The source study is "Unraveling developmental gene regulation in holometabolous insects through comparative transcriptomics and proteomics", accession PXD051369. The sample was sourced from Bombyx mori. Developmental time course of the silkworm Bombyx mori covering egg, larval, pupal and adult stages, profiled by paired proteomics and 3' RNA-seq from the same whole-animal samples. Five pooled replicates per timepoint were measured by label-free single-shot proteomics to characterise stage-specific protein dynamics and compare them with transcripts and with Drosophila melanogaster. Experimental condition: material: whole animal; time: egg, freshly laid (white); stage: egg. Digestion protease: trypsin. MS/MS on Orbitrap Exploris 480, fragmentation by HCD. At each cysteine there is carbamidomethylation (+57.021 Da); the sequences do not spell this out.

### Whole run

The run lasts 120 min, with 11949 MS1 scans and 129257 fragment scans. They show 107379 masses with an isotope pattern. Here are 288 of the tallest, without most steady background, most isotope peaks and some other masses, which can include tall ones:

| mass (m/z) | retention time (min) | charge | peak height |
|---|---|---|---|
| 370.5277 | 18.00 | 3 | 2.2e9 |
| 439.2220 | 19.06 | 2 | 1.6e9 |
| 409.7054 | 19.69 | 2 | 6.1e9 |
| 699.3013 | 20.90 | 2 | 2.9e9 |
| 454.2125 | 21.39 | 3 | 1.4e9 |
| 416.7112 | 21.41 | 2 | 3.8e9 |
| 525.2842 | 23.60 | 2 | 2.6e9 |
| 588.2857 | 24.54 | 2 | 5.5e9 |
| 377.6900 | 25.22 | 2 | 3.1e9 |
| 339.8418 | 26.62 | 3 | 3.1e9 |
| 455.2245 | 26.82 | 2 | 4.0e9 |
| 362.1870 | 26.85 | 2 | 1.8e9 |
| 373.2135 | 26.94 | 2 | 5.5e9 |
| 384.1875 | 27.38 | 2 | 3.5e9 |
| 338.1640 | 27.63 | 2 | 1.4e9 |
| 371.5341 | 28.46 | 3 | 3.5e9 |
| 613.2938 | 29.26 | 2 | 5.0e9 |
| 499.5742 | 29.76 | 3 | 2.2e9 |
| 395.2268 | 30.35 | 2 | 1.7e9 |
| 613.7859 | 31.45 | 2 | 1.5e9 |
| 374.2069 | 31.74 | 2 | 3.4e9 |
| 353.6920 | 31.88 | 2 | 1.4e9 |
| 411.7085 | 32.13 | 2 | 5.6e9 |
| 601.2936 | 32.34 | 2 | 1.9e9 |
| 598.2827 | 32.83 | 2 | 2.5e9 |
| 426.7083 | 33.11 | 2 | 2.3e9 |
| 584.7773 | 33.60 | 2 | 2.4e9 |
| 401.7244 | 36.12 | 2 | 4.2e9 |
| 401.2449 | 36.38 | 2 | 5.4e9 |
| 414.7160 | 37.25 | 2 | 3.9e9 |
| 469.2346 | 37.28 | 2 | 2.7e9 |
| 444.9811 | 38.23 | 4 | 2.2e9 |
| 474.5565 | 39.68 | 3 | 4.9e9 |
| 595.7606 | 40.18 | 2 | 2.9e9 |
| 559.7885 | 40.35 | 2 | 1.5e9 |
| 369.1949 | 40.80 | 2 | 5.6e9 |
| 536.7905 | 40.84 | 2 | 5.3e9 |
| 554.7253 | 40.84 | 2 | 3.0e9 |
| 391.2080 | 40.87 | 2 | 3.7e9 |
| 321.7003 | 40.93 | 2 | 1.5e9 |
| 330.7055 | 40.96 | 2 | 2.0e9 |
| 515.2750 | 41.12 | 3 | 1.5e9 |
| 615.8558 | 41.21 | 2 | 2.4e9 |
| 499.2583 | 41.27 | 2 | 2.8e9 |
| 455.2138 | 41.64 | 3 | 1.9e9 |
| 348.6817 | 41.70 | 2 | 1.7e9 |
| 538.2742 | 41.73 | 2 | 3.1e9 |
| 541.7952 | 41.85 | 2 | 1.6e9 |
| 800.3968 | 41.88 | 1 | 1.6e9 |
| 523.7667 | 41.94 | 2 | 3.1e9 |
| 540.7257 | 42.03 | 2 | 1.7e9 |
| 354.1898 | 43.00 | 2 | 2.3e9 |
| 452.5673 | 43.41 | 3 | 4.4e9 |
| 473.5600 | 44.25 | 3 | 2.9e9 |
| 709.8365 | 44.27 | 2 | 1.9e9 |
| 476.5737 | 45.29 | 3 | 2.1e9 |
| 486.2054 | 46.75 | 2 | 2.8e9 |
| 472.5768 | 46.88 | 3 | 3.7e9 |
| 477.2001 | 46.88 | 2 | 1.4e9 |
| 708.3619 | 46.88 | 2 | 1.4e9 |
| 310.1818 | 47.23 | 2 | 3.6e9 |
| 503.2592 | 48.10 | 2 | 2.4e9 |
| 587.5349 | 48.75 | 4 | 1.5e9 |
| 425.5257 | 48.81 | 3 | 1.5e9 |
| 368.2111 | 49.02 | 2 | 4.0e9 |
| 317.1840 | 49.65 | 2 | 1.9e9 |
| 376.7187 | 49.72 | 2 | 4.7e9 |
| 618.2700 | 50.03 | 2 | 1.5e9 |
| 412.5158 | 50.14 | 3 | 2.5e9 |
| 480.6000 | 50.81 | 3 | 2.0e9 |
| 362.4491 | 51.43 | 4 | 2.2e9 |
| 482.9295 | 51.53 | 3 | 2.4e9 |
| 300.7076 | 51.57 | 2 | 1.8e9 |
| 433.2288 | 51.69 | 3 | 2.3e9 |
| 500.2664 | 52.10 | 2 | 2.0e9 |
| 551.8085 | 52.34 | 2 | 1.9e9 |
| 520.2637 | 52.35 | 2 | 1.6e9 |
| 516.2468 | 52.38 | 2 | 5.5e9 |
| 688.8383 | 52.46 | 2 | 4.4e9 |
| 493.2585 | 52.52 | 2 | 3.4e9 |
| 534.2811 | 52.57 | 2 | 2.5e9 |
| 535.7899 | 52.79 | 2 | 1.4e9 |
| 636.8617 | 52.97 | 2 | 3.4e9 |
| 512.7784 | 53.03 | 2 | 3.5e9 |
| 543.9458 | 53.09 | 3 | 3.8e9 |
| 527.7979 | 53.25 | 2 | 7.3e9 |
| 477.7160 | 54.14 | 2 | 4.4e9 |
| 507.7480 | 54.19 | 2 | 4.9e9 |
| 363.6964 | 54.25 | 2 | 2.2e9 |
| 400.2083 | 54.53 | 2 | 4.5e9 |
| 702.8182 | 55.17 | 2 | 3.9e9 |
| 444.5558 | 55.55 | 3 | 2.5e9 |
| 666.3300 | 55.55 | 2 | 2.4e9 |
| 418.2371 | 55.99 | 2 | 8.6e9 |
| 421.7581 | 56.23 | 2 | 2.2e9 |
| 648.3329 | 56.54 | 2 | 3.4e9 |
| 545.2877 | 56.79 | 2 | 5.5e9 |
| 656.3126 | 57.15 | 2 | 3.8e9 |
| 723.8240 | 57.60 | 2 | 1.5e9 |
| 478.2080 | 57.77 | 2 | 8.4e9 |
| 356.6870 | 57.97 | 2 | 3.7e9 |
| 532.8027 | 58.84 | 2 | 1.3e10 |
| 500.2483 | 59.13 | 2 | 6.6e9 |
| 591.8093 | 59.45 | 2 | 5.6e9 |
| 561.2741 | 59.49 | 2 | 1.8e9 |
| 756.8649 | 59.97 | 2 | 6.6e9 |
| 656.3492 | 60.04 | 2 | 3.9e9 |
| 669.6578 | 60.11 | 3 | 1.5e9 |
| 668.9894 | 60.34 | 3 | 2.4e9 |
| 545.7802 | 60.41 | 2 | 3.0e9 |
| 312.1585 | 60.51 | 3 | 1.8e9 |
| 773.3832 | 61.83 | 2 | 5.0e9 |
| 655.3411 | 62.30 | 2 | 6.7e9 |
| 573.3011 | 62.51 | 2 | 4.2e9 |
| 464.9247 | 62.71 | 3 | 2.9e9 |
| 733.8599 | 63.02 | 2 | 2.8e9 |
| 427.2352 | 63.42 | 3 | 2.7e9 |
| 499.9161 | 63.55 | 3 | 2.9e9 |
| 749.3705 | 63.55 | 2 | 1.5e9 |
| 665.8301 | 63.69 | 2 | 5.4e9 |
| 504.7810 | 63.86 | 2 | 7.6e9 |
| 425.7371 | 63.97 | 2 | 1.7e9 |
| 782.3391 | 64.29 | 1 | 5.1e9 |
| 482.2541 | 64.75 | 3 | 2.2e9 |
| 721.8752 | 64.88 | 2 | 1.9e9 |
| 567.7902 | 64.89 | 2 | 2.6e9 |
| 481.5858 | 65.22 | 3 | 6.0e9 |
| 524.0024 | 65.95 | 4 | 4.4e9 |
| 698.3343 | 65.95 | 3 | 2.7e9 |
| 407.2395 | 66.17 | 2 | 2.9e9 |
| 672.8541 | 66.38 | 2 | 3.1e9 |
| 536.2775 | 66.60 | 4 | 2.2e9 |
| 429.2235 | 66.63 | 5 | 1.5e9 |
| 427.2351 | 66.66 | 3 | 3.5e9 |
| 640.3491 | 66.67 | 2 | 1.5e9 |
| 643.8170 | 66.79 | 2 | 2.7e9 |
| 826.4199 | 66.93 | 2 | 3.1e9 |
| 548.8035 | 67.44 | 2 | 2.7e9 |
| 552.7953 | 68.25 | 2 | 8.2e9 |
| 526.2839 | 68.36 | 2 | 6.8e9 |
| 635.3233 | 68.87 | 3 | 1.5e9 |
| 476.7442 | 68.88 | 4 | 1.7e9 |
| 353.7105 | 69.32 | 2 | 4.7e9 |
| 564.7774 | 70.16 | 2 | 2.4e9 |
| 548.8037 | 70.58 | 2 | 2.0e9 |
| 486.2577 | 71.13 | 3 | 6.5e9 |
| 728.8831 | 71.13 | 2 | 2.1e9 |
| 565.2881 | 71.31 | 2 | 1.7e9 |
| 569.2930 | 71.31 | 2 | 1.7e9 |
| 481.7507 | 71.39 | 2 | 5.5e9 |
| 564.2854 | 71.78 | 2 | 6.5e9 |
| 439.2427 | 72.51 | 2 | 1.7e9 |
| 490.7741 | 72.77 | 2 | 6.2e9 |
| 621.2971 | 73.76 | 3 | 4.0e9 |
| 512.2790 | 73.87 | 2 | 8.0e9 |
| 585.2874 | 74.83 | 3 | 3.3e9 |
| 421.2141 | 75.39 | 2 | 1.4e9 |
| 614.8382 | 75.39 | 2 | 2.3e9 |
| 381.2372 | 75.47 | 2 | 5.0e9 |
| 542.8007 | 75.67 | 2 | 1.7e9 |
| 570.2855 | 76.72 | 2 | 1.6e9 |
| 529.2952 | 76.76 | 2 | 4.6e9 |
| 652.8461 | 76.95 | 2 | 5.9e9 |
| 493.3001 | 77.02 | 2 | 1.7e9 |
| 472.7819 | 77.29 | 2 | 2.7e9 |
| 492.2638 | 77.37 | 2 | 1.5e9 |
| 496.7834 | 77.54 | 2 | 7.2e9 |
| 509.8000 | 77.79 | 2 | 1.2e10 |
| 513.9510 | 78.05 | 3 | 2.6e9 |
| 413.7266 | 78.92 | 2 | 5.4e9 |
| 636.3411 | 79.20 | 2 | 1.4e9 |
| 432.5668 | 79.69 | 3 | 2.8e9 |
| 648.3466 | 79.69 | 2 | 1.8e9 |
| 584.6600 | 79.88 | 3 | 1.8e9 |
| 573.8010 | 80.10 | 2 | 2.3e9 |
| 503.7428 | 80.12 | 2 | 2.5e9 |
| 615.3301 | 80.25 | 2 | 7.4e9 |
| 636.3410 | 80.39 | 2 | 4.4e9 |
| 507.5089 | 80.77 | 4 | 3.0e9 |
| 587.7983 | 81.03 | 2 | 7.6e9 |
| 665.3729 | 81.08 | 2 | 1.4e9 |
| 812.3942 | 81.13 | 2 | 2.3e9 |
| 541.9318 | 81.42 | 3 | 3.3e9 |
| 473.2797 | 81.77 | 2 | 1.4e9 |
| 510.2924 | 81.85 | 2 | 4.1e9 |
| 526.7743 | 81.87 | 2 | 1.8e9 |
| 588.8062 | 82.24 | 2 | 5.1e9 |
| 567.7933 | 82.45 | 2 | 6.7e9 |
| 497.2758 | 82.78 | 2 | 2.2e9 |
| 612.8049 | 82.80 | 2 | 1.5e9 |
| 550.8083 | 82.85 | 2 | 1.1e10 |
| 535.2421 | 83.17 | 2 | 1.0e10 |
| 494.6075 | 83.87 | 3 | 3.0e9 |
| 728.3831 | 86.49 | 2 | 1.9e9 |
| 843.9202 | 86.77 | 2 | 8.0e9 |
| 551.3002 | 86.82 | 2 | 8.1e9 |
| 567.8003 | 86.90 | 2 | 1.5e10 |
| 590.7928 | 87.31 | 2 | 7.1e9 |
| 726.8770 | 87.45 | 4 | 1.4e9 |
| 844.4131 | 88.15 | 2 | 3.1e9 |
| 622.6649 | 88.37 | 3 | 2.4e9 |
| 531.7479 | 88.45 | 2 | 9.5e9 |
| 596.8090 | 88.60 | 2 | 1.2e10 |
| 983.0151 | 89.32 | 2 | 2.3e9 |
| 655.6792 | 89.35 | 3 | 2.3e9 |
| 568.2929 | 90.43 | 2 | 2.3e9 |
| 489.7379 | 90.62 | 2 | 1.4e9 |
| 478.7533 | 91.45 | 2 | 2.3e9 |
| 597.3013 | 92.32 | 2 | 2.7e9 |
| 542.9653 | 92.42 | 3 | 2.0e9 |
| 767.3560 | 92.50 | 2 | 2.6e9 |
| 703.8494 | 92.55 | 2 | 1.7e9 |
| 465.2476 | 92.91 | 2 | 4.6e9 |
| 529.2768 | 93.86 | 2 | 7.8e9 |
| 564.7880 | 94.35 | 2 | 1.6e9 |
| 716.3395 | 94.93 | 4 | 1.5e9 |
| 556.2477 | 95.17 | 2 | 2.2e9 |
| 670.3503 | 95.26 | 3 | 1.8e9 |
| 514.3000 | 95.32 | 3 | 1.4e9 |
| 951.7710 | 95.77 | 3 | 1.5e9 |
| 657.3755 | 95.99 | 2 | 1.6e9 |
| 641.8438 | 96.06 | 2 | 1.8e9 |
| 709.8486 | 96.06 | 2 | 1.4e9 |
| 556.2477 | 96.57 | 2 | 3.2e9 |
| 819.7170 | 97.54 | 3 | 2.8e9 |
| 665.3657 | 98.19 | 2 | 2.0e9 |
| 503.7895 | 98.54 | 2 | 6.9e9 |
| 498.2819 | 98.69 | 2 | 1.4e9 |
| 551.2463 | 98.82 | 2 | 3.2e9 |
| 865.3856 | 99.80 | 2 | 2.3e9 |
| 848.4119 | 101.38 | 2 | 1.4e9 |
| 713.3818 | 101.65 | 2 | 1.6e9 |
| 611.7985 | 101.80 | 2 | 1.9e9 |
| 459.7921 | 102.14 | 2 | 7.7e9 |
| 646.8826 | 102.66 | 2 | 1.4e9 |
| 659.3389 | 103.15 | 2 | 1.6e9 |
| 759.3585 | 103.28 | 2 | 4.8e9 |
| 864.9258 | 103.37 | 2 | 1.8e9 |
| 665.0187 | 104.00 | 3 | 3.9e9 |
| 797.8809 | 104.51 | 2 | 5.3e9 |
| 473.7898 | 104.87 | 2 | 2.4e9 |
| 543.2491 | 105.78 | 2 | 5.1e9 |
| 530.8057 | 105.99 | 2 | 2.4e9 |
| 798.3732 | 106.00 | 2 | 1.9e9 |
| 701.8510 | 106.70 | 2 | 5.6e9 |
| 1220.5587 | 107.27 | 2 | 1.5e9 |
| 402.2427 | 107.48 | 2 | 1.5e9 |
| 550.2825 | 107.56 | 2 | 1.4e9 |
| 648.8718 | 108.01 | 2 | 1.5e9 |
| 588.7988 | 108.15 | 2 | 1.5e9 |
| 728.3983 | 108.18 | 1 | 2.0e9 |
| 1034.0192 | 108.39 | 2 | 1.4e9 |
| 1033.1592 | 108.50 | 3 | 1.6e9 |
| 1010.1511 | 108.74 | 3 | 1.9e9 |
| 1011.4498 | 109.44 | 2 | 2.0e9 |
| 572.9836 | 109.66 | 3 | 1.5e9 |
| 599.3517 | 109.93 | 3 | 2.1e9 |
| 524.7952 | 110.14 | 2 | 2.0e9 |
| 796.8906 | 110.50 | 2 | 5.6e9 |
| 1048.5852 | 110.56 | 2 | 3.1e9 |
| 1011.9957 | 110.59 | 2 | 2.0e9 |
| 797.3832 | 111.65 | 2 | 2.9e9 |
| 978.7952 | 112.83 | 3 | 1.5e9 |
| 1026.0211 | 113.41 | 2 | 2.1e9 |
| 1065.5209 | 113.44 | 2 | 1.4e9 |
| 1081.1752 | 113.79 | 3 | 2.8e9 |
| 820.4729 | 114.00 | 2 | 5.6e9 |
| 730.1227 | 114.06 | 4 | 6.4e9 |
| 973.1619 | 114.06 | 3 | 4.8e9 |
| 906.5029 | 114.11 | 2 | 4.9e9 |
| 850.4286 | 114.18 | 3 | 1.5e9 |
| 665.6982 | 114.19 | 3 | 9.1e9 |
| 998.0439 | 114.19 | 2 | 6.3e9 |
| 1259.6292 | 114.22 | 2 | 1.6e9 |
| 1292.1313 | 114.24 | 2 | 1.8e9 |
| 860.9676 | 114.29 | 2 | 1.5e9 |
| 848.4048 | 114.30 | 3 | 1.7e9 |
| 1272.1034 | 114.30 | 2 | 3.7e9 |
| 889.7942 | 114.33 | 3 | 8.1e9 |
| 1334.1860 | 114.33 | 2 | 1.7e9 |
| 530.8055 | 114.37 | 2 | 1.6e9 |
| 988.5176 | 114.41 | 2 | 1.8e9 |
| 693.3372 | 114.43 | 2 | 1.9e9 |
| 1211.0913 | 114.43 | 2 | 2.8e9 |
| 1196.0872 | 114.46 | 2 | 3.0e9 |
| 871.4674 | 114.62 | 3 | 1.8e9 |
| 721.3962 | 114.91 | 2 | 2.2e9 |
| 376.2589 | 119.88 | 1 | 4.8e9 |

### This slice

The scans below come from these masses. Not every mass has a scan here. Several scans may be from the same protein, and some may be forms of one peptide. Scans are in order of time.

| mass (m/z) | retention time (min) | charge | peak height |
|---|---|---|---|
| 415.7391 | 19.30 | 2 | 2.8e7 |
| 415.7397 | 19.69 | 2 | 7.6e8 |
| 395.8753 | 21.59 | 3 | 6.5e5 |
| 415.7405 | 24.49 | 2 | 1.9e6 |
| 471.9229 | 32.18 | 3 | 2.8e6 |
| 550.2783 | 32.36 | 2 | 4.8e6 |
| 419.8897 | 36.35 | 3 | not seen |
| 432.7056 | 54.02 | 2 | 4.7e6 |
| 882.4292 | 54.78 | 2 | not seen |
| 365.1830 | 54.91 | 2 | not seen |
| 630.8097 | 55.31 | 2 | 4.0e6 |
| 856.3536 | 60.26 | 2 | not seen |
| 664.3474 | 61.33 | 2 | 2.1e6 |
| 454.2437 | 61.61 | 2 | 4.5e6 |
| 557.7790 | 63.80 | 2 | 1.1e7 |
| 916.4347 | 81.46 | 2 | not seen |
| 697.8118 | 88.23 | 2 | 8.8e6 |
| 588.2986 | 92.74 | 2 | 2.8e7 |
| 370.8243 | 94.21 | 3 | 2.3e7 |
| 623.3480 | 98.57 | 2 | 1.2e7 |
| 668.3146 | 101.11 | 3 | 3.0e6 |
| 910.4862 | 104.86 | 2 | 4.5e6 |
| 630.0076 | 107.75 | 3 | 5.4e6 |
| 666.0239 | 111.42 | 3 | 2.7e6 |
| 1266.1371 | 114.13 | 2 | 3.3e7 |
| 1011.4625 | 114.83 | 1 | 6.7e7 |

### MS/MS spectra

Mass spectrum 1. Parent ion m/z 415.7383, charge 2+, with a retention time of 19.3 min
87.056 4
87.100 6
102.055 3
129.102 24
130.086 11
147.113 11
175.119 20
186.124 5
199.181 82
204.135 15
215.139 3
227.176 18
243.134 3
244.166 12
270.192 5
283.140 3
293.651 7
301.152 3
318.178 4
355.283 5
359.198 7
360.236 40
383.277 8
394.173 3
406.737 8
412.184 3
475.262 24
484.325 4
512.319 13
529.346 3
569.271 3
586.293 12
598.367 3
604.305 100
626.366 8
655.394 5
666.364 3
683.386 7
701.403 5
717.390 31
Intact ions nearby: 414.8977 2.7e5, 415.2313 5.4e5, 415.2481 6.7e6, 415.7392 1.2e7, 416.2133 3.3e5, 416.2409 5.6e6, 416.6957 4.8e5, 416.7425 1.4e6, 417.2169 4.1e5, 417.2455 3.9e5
Matched peaks: 175.119 is y1 | 360.236 is y3 | 475.262 is y4 | 604.305 is y5 | 717.390 is y6 | 359.198 is y6^2 | 227.176 is b2 | 586.293 is y5-H2O | 293.651 is y5-H2O^2 | 199.181 is a2 | 406.737 is p-H2O^2 | 186.124 is int(GK) | 215.139 is int(IE-CO) | 243.134 is int(IE) | 301.152 is int(DGK) | 102.055 is imm E
Candidate sequences:
1. LIEDGKR	0.85
2. another sequence or form	0.15

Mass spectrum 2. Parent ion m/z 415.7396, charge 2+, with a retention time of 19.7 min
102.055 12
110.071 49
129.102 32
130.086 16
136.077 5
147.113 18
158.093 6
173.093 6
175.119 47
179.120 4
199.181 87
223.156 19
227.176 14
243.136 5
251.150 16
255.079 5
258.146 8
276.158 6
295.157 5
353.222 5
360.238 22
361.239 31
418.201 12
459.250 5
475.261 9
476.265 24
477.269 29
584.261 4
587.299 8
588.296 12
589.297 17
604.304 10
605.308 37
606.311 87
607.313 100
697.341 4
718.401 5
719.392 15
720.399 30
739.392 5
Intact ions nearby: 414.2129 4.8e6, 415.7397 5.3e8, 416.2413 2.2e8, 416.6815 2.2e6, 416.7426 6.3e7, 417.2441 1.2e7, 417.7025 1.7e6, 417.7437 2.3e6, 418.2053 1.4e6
The same precursor as scan 1 and at about the same time. Shared peaks include scan 1's b2, y1, y3, y4 and y5.
Matched peaks: 175.119 is y1 | 360.238 is y3 | 475.261 is y4 | 604.304 is y5 | 227.176 is b2 | 158.093 is y1-NH3 | 199.181 is a2 | 102.055 is imm E
Candidate sequences:
1. LIEDGKR	0.75
2. another sequence or form	0.25

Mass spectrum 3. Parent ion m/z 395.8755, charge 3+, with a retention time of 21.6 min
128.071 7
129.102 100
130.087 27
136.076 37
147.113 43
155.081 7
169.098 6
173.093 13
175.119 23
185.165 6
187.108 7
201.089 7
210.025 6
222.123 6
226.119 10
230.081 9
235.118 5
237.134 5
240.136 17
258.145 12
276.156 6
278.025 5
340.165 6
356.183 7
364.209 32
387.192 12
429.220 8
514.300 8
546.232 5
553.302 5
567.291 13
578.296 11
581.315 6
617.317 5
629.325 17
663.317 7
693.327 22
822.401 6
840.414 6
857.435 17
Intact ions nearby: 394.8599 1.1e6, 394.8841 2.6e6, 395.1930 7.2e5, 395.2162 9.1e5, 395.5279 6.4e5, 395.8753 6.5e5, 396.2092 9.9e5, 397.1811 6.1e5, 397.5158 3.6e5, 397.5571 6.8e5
Matched peaks: 147.113 is y1 | 276.156 is y2 | 857.435 is y7 | 429.220 is y7^2 | 201.089 is b2 | 129.102 is y1-H2O | 130.087 is y1-NH3 | 258.145 is y2-H2O | 387.192 is y3-H2O | 840.414 is y7-NH3 | 173.093 is a2
Candidate sequences:
1. AEKPQNLEEK	0.90

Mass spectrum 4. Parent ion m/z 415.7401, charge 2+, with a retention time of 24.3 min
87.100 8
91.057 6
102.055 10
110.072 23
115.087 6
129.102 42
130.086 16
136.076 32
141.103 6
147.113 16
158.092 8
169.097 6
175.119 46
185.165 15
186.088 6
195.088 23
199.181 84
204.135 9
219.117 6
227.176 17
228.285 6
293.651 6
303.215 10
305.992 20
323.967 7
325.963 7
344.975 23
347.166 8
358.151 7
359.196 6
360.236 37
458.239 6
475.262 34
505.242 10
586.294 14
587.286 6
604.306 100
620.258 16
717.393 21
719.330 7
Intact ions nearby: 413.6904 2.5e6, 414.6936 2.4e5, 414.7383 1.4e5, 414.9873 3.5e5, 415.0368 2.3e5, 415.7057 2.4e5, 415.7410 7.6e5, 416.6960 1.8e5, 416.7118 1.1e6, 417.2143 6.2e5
Same precursor as scan 1, but 5 min later. Recurring here: that scan's b2, y1, y3, y4, y5, y6 and y6^2.
Matched peaks: 175.119 is y1 | 303.215 is y2 | 360.236 is y3 | 475.262 is y4 | 604.306 is y5 | 717.393 is y6 | 359.196 is y6^2 | 227.176 is b2 | 158.092 is y1-NH3 | 458.239 is y4-NH3 | 586.294 is y5-H2O | 293.651 is y5-H2O^2 | 199.181 is a2 | 102.055 is imm E
Candidate sequences:
1. LIEDGKR	0.95

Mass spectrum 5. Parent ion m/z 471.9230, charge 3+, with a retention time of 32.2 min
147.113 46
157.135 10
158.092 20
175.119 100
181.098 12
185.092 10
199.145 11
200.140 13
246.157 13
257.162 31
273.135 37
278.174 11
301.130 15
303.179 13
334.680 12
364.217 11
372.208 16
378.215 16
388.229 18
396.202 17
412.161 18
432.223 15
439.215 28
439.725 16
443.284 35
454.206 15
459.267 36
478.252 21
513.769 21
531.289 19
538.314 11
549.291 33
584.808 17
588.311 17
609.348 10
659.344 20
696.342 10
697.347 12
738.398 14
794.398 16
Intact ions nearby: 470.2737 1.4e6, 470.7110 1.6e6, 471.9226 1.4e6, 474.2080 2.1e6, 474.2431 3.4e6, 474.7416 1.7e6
Matched peaks: 175.119 is y1 | 246.157 is y2 | 388.229 is y4 | 459.267 is y5 | 588.311 is y6 | 659.344 is y7 | 278.174 is b4^2 | 378.215 is b6^2 | 478.252 is b8^2 | 513.769 is b9^2 | 549.291 is b10^2 | 584.808 is b11^2 | 158.092 is y1-NH3 | 538.314 is b4-NH3 | 609.348 is b5-NH3 | 738.398 is b6-NH3
Candidate sequences:
1. RRLEAEAEAAAAR	0.99

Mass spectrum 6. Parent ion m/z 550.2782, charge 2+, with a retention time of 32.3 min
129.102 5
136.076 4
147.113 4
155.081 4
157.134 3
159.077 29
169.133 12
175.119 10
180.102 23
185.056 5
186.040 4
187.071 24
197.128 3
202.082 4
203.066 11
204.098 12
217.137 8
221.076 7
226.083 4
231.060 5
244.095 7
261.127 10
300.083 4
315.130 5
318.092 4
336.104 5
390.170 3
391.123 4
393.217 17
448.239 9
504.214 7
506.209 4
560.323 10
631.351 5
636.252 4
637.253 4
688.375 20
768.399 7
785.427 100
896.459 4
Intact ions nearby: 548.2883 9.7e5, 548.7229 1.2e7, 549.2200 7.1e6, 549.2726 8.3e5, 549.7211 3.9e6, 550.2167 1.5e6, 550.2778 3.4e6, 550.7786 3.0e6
Matched peaks: 175.119 is y1 | 631.351 is y6 | 688.375 is y7 | 785.427 is y8 | 393.217 is y8^2 | 187.071 is b2 | 315.130 is b3 | 768.399 is y8-NH3 | 896.459 is y9-NH3 | 448.239 is y9-H2O^2 | 159.077 is a2 | 155.081 is int(PG)
Candidate sequences:
1. DAQPGAGNTLR	0.99

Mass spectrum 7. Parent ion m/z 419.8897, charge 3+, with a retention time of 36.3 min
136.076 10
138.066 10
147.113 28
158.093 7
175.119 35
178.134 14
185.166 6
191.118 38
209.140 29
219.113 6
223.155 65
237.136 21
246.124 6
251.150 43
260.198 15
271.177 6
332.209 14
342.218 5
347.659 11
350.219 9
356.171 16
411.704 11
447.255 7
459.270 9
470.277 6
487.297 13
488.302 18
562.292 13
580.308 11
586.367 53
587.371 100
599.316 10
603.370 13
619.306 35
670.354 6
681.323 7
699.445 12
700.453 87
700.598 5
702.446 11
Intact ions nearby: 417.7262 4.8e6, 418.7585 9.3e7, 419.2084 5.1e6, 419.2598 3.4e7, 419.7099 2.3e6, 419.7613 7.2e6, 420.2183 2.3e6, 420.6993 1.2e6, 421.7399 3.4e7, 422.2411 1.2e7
Matched peaks: 175.119 is y1 | 459.270 is y5 | 470.277 is b4 | 599.316 is b5 | 670.354 is b6 | 158.093 is y1-NH3 | 191.118 is b3-H2O^2
Candidate sequences:
1. RLEAEAEAAAAR	0.90
Looks chimeric with: HVITELK, charge 2, m/z 420.25; its peaks: 147.113 is y1 | 237.136 is b2 | 260.198 is y2 | 350.219 is b3 | 580.308 is b5 | 603.370 is y5 | 702.446 is y6

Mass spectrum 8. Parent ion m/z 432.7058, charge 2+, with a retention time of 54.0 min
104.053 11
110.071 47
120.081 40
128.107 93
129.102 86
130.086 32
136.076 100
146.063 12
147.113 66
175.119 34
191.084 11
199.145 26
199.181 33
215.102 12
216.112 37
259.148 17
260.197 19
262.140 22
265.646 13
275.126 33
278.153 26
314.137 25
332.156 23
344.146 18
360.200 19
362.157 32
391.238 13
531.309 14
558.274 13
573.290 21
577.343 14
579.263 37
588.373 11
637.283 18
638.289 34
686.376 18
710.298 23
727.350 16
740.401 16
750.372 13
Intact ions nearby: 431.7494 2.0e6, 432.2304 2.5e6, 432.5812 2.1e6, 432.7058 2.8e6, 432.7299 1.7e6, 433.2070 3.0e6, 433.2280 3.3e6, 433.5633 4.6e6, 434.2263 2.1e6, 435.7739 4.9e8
Matched peaks: 175.119 is y1 | 531.309 is y4 | 191.084 is a2 | 104.053 is imm M
Candidate sequences:
1. M[+15.9949]ADLGWR	0.90
Looks chimeric with: HHSPVYSVIMK, charge 3, m/z 433.23; its peaks: 147.113 is y1 | 275.126 is b2 | 278.153 is y2 | 362.157 is b3 | 391.238 is y3 | 558.274 is b5 | 740.401 is y6

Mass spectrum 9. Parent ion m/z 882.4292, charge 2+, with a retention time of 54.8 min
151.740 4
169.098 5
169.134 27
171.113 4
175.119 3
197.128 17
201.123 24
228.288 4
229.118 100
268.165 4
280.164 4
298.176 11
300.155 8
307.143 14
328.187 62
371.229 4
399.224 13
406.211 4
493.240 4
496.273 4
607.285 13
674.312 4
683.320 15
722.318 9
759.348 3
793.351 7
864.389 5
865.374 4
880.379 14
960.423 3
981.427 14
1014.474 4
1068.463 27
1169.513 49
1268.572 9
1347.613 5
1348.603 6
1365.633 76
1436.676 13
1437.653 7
Matched peaks: 307.143 is y2 | 406.211 is y3 | 493.240 is y4 | 607.285 is y5 | 722.318 is y6 | 793.351 is y7 | 880.379 is y8 | 981.427 is y9 | 1068.463 is y10 | 1169.513 is y11 | 1268.572 is y12 | 1365.633 is y13 | 683.320 is y13^2 | 1436.676 is y14 | 229.118 is b2 | 328.187 is b3 | 399.224 is b4 | 496.273 is b5 | 1347.613 is y13-H2O | 1348.603 is y13-NH3 | 674.312 is y13-H2O^2 | 201.123 is a2 | 371.229 is a4 | 169.098 is int(AP) | 169.134 is int(PV-CO) | 171.113 is int(VA) | 197.128 is int(PV) | 268.165 is int(VAP) | 280.164 is int(PVT-H2O) | 298.176 is int(PVT) | 300.155 is int(EVA)
Candidate sequences:
1. VEVAPVTSTSADNSVCK	0.99

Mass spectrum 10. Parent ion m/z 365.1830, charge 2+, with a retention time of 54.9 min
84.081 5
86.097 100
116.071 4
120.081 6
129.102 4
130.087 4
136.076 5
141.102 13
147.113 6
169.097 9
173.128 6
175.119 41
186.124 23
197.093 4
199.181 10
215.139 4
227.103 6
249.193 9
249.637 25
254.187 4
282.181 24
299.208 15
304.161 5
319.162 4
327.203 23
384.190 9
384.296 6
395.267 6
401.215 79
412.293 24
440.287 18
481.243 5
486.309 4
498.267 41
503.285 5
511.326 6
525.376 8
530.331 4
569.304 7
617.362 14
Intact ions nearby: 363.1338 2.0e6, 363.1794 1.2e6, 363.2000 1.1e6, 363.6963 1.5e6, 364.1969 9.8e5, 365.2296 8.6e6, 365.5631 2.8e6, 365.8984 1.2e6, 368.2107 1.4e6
Matched peaks: nothing assigned
Candidate sequences: unassigned

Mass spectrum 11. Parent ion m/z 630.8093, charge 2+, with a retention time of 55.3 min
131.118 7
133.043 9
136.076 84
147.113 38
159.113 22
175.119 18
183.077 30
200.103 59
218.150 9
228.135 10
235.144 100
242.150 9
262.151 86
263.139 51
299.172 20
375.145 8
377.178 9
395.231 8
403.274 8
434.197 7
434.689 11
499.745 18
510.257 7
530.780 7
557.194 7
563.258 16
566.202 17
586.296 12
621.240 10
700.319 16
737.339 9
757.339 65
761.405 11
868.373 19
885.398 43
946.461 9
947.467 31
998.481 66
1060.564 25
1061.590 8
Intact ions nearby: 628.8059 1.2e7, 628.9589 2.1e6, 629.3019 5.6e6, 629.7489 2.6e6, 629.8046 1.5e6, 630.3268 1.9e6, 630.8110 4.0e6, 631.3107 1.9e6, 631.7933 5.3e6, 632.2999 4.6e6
Matched peaks: 175.119 is y1 | 262.151 is y2 | 377.178 is y3 | 563.258 is y4 | 700.319 is y5 | 757.339 is y6 | 885.398 is y7 | 998.481 is y8 | 499.745 is y8^2 | 263.139 is b2 | 868.373 is y7-NH3 | 434.197 is y7-H2O^2 | 434.689 is y7-NH3^2 | 235.144 is a2 | 242.150 is int(LQ) | 299.172 is int(LQG) | 136.076 is imm Y
Candidate sequences:
1. YVLQGHWDSR	0.99

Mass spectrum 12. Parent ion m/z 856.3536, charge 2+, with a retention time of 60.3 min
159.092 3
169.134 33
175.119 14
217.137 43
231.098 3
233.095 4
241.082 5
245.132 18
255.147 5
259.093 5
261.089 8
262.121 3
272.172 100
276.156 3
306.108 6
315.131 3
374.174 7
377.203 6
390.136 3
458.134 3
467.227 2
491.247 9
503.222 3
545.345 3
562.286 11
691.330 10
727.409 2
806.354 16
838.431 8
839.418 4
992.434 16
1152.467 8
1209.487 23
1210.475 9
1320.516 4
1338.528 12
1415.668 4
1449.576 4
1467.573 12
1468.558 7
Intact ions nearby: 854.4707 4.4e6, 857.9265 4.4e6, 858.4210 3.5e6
Matched peaks: 276.156 is y2 | 377.203 is y3 | 491.247 is y4 | 562.286 is y5 | 691.330 is y6 | 806.354 is y7 | 992.434 is y8 | 1152.467 is y9 | 1209.487 is y10 | 1338.528 is y11 | 1467.573 is y12 | 245.132 is b2 | 374.174 is b3 | 503.222 is b4 | 1320.516 is y11-H2O | 217.137 is a2 | 231.098 is int(TE) | 233.095 is int(ME-CO) | 241.082 is int(EE-H2O) | 259.093 is int(EE) | 261.089 is int(ME) | 315.131 is int(EAN) | 390.136 is int(MEE) | 159.092 is imm W
Candidate sequences:
1. LMEEGCWDEANTEK	0.99

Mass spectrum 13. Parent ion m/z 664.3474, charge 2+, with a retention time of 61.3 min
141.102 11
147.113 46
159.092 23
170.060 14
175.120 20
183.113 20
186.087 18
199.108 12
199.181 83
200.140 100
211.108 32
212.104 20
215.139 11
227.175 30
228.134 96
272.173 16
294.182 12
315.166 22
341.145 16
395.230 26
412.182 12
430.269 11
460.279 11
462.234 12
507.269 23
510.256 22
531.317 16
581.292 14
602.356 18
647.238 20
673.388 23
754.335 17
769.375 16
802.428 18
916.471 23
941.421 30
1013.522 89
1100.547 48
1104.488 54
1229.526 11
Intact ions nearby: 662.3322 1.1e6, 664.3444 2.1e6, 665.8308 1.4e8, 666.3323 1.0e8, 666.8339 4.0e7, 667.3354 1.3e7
Matched peaks: 147.113 is y1 | 460.279 is y4 | 531.317 is y5 | 602.356 is y6 | 673.388 is y7 | 802.428 is y8 | 916.471 is y9 | 1013.522 is y10 | 507.269 is y10^2 | 1100.547 is y11 | 228.134 is b2 | 315.166 is b3 | 211.108 is b2-NH3 | 200.140 is a2 | 212.104 is int(PN) | 341.145 is int(PNE) | 412.182 is int(PNEA)
Candidate sequences:
1. NLSPNEAAAEAIK	0.99

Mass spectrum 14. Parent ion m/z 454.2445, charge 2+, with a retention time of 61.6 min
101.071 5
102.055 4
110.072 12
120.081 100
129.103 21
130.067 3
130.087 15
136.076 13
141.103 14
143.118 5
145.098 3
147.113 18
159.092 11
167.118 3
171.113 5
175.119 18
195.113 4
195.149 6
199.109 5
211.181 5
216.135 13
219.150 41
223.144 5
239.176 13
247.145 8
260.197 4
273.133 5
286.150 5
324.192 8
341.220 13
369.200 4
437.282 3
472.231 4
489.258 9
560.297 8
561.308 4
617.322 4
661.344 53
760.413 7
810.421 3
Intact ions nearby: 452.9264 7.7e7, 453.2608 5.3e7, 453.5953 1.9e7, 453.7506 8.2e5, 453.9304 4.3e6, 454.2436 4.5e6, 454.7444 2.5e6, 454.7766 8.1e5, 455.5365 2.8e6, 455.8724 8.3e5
Matched peaks: 175.119 is y1 | 489.258 is y3 | 560.297 is y4 | 661.344 is y5 | 760.413 is y6 | 247.145 is b2 | 286.150 is y2-NH3 | 472.231 is y3-NH3 | 219.150 is a2 | 101.071 is imm Q | 120.081 is imm F | 159.092 is imm W
Candidate sequences:
1. FVTAWQR	0.99

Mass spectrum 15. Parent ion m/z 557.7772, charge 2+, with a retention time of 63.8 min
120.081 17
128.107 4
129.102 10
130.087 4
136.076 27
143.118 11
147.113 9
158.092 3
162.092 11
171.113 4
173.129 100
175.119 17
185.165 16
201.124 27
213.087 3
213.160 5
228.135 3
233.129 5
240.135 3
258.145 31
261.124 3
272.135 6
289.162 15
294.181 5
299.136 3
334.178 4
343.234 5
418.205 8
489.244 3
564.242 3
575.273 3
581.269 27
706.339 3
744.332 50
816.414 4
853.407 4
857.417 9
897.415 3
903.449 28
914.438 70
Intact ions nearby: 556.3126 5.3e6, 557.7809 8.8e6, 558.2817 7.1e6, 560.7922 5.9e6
Matched peaks: 175.119 is y1 | 289.162 is y2 | 418.205 is y3 | 581.269 is y4 | 744.332 is y5 | 857.417 is y6 | 914.438 is y7 | 201.124 is b2 | 258.145 is b3 | 158.092 is y1-NH3 | 272.135 is y2-NH3 | 564.242 is y4-NH3 | 897.415 is y7-NH3 | 240.135 is b3-H2O | 173.129 is a2 | 143.118 is int(LG-CO) | 171.113 is int(LG) | 334.178 is int(GLY) | 136.076 is imm Y
Candidate sequences:
1. SLGLYYENR	0.90

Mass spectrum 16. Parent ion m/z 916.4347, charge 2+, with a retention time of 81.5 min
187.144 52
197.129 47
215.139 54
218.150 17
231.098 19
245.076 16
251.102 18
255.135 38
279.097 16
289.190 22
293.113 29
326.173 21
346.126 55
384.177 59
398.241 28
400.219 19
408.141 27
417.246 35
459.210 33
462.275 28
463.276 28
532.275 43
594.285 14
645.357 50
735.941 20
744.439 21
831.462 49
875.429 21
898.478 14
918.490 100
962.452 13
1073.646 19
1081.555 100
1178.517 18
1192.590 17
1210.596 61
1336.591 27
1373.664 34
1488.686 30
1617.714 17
Matched peaks: 218.150 is y2 | 289.190 is y3 | 417.246 is y4 | 532.275 is y5 | 645.357 is y6 | 831.462 is y8 | 918.490 is y9 | 1081.555 is y10 | 1210.596 is y11 | 1373.664 is y12 | 1488.686 is y13 | 215.139 is b2 | 459.210 is b4 | 400.219 is y4-NH3 | 1192.590 is y11-H2O | 197.129 is b2-H2O | 326.173 is b3-H2O | 187.144 is a2 | 231.098 is int(TE) | 245.076 is int(ED) | 251.102 is int(YS) | 279.097 is int(DY) | 293.113 is int(YE) | 346.126 is int(TED) | 408.141 is int(EDY)
Candidate sequences:
1. LTEDYEYSSVLDQAAK	0.99

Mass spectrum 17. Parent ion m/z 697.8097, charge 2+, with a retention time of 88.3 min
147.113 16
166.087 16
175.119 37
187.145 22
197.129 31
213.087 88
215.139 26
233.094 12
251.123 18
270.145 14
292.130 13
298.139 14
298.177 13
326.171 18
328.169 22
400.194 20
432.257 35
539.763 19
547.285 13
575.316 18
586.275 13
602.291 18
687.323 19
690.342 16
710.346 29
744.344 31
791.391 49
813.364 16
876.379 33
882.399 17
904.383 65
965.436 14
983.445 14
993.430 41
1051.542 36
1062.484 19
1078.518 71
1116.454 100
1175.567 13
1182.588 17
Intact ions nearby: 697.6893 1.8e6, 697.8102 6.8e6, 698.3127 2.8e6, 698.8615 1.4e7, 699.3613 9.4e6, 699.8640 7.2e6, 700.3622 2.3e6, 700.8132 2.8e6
Matched peaks: 166.087 is y1 | 400.194 is b3 | 586.275 is b4 | 687.323 is b5 | 744.344 is b6 | 904.383 is b7 | 1116.454 is b9 | 876.379 is a7 | 326.171 is int(PDI)
Candidate sequences:
1. RQDWTGCPDIF	0.99

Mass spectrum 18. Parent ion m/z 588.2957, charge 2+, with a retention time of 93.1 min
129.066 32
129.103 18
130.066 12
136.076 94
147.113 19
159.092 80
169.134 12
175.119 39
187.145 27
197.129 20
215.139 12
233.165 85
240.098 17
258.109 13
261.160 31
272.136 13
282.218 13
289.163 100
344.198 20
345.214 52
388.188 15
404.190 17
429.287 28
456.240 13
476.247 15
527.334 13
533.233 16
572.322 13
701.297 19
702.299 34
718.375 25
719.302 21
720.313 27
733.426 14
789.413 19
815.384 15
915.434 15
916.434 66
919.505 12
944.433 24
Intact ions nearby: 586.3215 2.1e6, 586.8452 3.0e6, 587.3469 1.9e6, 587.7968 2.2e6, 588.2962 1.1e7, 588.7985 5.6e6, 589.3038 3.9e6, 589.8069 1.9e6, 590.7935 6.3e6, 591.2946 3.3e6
Matched peaks: 175.119 is y1 | 289.163 is y2 | 404.190 is y3 | 533.233 is y4 | 344.198 is b3 | 272.136 is y2-NH3 | 701.297 is y5-H2O | 159.092 is imm W
Candidate sequences:
1. FVPIWEDNR	0.99

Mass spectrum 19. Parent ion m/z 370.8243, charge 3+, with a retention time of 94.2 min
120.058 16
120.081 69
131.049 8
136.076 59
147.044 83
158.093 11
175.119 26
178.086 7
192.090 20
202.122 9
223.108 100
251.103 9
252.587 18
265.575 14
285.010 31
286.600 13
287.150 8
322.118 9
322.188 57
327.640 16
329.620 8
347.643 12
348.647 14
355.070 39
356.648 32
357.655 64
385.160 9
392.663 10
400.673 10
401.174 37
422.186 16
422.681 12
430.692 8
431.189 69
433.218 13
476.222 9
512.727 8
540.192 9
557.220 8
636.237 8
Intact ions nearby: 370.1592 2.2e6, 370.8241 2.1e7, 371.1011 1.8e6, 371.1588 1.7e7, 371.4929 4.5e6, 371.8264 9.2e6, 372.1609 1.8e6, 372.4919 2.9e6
Matched peaks: nothing assigned
Candidate sequences: unknown

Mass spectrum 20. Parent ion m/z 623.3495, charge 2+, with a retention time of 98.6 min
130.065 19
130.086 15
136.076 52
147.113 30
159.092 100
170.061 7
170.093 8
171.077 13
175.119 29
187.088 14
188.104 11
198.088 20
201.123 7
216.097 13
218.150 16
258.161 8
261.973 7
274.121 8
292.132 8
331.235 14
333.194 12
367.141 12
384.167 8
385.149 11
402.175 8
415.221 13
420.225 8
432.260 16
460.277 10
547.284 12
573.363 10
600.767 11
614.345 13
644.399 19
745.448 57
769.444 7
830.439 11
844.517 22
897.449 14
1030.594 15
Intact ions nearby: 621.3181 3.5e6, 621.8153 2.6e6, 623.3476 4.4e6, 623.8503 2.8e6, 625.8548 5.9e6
Matched peaks: 147.113 is y1 | 218.150 is y2 | 331.235 is y3 | 460.277 is y4 | 573.363 is y5 | 644.399 is y6 | 745.448 is y7 | 844.517 is y8 | 1030.594 is y9 | 216.097 is b2 | 402.175 is b3 | 130.086 is y1-NH3 | 201.123 is y2-NH3 | 198.088 is b2-H2O | 384.167 is b3-H2O | 385.149 is b3-NH3 | 897.449 is b8-H2O | 188.104 is a2 | 614.345 is p-H2O^2 | 274.121 is int(SW) | 415.221 is int(TALE) | 159.092 is imm W
Candidate sequences:
1. QSWVTALELAK	0.90

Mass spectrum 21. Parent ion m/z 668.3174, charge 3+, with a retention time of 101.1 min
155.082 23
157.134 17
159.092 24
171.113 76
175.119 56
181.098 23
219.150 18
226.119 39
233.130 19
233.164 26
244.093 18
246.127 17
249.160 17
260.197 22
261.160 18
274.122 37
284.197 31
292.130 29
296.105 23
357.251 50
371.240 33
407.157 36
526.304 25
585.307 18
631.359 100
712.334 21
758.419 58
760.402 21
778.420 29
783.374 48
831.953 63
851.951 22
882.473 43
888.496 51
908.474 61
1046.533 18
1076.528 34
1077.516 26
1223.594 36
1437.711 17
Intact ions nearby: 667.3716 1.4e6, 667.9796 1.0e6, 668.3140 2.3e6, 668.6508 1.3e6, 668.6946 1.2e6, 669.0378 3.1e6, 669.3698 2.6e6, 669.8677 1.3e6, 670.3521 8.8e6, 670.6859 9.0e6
Matched peaks: 260.197 is y2 | 526.304 is y4 | 1076.528 is y9 | 1223.594 is y10 | 1437.711 is y12 | 783.374 is y13^2 | 274.122 is b2 | 246.127 is a2
Candidate sequences:
1. ICYQDVFGTNMFHELK at M+1	0.85
2. another sequence or form	0.15

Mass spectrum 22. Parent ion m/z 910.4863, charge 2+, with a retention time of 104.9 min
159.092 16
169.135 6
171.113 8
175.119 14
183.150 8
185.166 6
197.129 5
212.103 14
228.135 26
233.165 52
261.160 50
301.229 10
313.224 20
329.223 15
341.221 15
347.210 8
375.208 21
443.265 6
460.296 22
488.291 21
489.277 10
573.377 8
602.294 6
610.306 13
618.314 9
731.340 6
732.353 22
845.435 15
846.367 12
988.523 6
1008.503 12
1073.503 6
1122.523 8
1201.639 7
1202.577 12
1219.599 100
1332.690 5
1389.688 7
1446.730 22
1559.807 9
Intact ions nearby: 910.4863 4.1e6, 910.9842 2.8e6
Matched peaks: 618.314 is y5 | 732.353 is y6 | 845.435 is y7 | 1008.503 is y8 | 1122.523 is y9 | 1219.599 is y10 | 610.306 is y10^2 | 1332.690 is y11 | 1389.688 is y12 | 1559.807 is y14 | 261.160 is b2 | 488.291 is b5 | 1446.730 is b13 | 1202.577 is y10-NH3 | 233.165 is a2 | 460.296 is a5 | 171.113 is int(IG) | 212.103 is int(PN) | 228.135 is int(LN) | 341.221 is int(IGGL) | 602.294 is int(PNYLN) | 731.340 is int(PNYLNE)
Candidate sequences:
1. IFIGGLPNYLNEDQVK	0.99

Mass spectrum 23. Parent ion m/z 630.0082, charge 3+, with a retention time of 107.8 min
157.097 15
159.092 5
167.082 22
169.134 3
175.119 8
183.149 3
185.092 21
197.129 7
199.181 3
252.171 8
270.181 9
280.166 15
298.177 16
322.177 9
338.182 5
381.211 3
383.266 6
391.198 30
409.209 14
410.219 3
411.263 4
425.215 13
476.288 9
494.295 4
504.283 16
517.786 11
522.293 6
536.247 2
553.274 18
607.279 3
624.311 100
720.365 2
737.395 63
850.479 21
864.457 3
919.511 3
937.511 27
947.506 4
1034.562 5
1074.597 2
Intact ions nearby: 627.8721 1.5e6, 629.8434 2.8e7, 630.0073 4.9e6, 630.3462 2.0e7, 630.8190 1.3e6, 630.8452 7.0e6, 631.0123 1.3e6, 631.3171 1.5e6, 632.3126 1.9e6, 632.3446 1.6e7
Matched peaks: 864.457 is y7 | 1074.597 is y9 | 197.129 is b2 | 169.134 is a2 | 159.092 is imm W
Candidate sequences:
1. VPDKPNYPLSLWSIMK	0.60
2. another sequence or form	0.40

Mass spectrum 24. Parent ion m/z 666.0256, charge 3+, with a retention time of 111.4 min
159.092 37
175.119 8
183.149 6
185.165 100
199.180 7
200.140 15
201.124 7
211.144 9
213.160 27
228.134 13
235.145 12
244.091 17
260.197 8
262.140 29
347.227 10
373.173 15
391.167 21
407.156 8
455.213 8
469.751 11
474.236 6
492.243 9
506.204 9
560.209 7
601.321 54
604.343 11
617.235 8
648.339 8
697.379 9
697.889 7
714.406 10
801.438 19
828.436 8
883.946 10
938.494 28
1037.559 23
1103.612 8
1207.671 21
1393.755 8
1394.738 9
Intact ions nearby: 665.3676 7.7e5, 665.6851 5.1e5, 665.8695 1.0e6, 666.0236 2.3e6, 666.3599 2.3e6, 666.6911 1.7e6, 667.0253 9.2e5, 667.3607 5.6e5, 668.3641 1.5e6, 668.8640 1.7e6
Matched peaks: 262.140 is y2 | 601.321 is y5 | 714.406 is y6 | 801.438 is y7 | 938.494 is y8 | 469.751 is y8^2 | 1037.559 is y9 | 1207.671 is y11 | 604.343 is y11^2 | 1393.755 is y12 | 697.379 is y12^2 | 828.436 is y14^2 | 213.160 is b2 | 373.173 is y3-H2O | 883.946 is y15-NH3^2 | 185.165 is a2 | 183.149 is int(LP-CO) | 200.140 is int(VQ-CO) | 201.124 is int(SL) | 211.144 is int(LP) | 228.134 is int(VQ) | 455.213 is int(PLED) | 506.204 is int(DFWG) | 159.092 is imm W
Candidate sequences:
1. IVQDFWGIVHSLPLEDK	0.99

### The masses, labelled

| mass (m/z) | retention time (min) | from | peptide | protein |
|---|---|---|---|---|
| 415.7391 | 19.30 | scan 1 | LIEDGKR | Microvitellogenin-like (A0A8R2DPG3) |
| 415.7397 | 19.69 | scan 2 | LIEDGKR (uncertain) | Microvitellogenin-like (A0A8R2DPG3), if the peptide is right |
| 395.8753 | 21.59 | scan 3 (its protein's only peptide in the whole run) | AEKPQNLEEK | Uncharacterized protein (A0A8R2GAZ2) (rests on one peptide) |
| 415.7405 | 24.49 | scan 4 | LIEDGKR | Microvitellogenin-like (A0A8R2DPG3) |
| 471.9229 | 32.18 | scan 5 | RRLEAEAEAAAAR | PH domain-containing protein (A0A8R2QYH7) |
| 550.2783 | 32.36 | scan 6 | DAQPGAGNTLR | PH domain-containing protein (A0A8R2QYH7) |
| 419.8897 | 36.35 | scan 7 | RLEAEAEAAAAR | PH domain-containing protein (A0A8R2QYH7) |
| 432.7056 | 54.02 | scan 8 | M[+15.9949]ADLGWR | PH domain-containing protein (A0A8R2QYH7) |
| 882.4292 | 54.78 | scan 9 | VEVAPVTSTSADNSVCK | PH domain-containing protein (A0A8R2QYH7) |
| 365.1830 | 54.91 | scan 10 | no label | - |
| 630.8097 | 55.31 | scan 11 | YVLQGHWDSR | PH domain-containing protein (A0A8R2QYH7) |
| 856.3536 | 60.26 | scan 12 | LMEEGCWDEANTEK | PH domain-containing protein (A0A8R2QYH7) |
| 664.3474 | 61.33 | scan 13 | NLSPNEAAAEAIK | Ubiquitin-protein ligase E3A (A0A8R2AJC1) |
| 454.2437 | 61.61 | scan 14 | FVTAWQR | PH domain-containing protein (A0A8R2QYH7) |
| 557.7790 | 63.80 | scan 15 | SLGLYYENR | Ubiquitin-protein ligase E3A (A0A8R2AJC1) |
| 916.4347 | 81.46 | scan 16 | LTEDYEYSSVLDQAAK | PH domain-containing protein (A0A8R2QYH7) |
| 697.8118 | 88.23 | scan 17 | RQDWTGCPDIF | PH domain-containing protein (A0A8R2QYH7) |
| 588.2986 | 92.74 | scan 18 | FVPIWEDNR | Microvitellogenin-like (A0A8R2DPG3) |
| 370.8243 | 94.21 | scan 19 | no label | - |
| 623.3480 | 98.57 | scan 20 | QSWVTALELAK | PH domain-containing protein (A0A8R2QYH7) |
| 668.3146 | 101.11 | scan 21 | ICYQDVFGTNMFHELK at M+1 | Ubiquitin-protein ligase E3A (A0A8R2AJC1) |
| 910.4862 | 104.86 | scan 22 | IFIGGLPNYLNEDQVK | Splicing factor U2AF subunit (Q1HPI9) |
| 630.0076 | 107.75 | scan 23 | VPDKPNYPLSLWSIMK (uncertain) | PH domain-containing protein (A0A8R2QYH7), if the peptide is right |
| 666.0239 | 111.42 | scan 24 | IVQDFWGIVHSLPLEDK | Ubiquitin-protein ligase E3A (A0A8R2AJC1) |
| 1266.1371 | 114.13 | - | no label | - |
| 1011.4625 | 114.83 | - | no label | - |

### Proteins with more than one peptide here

- Scans 1, 4 and 18: 2 peptides of Microvitellogenin-like (A0A8R2DPG3). These scans cover residues 69-75 and 152-160 of its 261 residues. Scan 2 may belong here too.
- Scans 5, 6, 7, 8, 9, 11, 12, 14, 16, 17 and 20: 11 peptides of PH domain-containing protein (A0A8R2QYH7). These scans cover residues 97-107, 421-436, 479-485, 614-640, 644-650, 690-703, 715-727, 743-753 and 766-776 of its 776 residues. Scan 23 may belong here too.
- Scans 13, 15, 21 and 24: 4 peptides of Ubiquitin-protein ligase E3A (101742545, A0A8R2AJC1). These scans cover residues 76-88, 524-532, 717-732 and 821-837 of its 910 residues.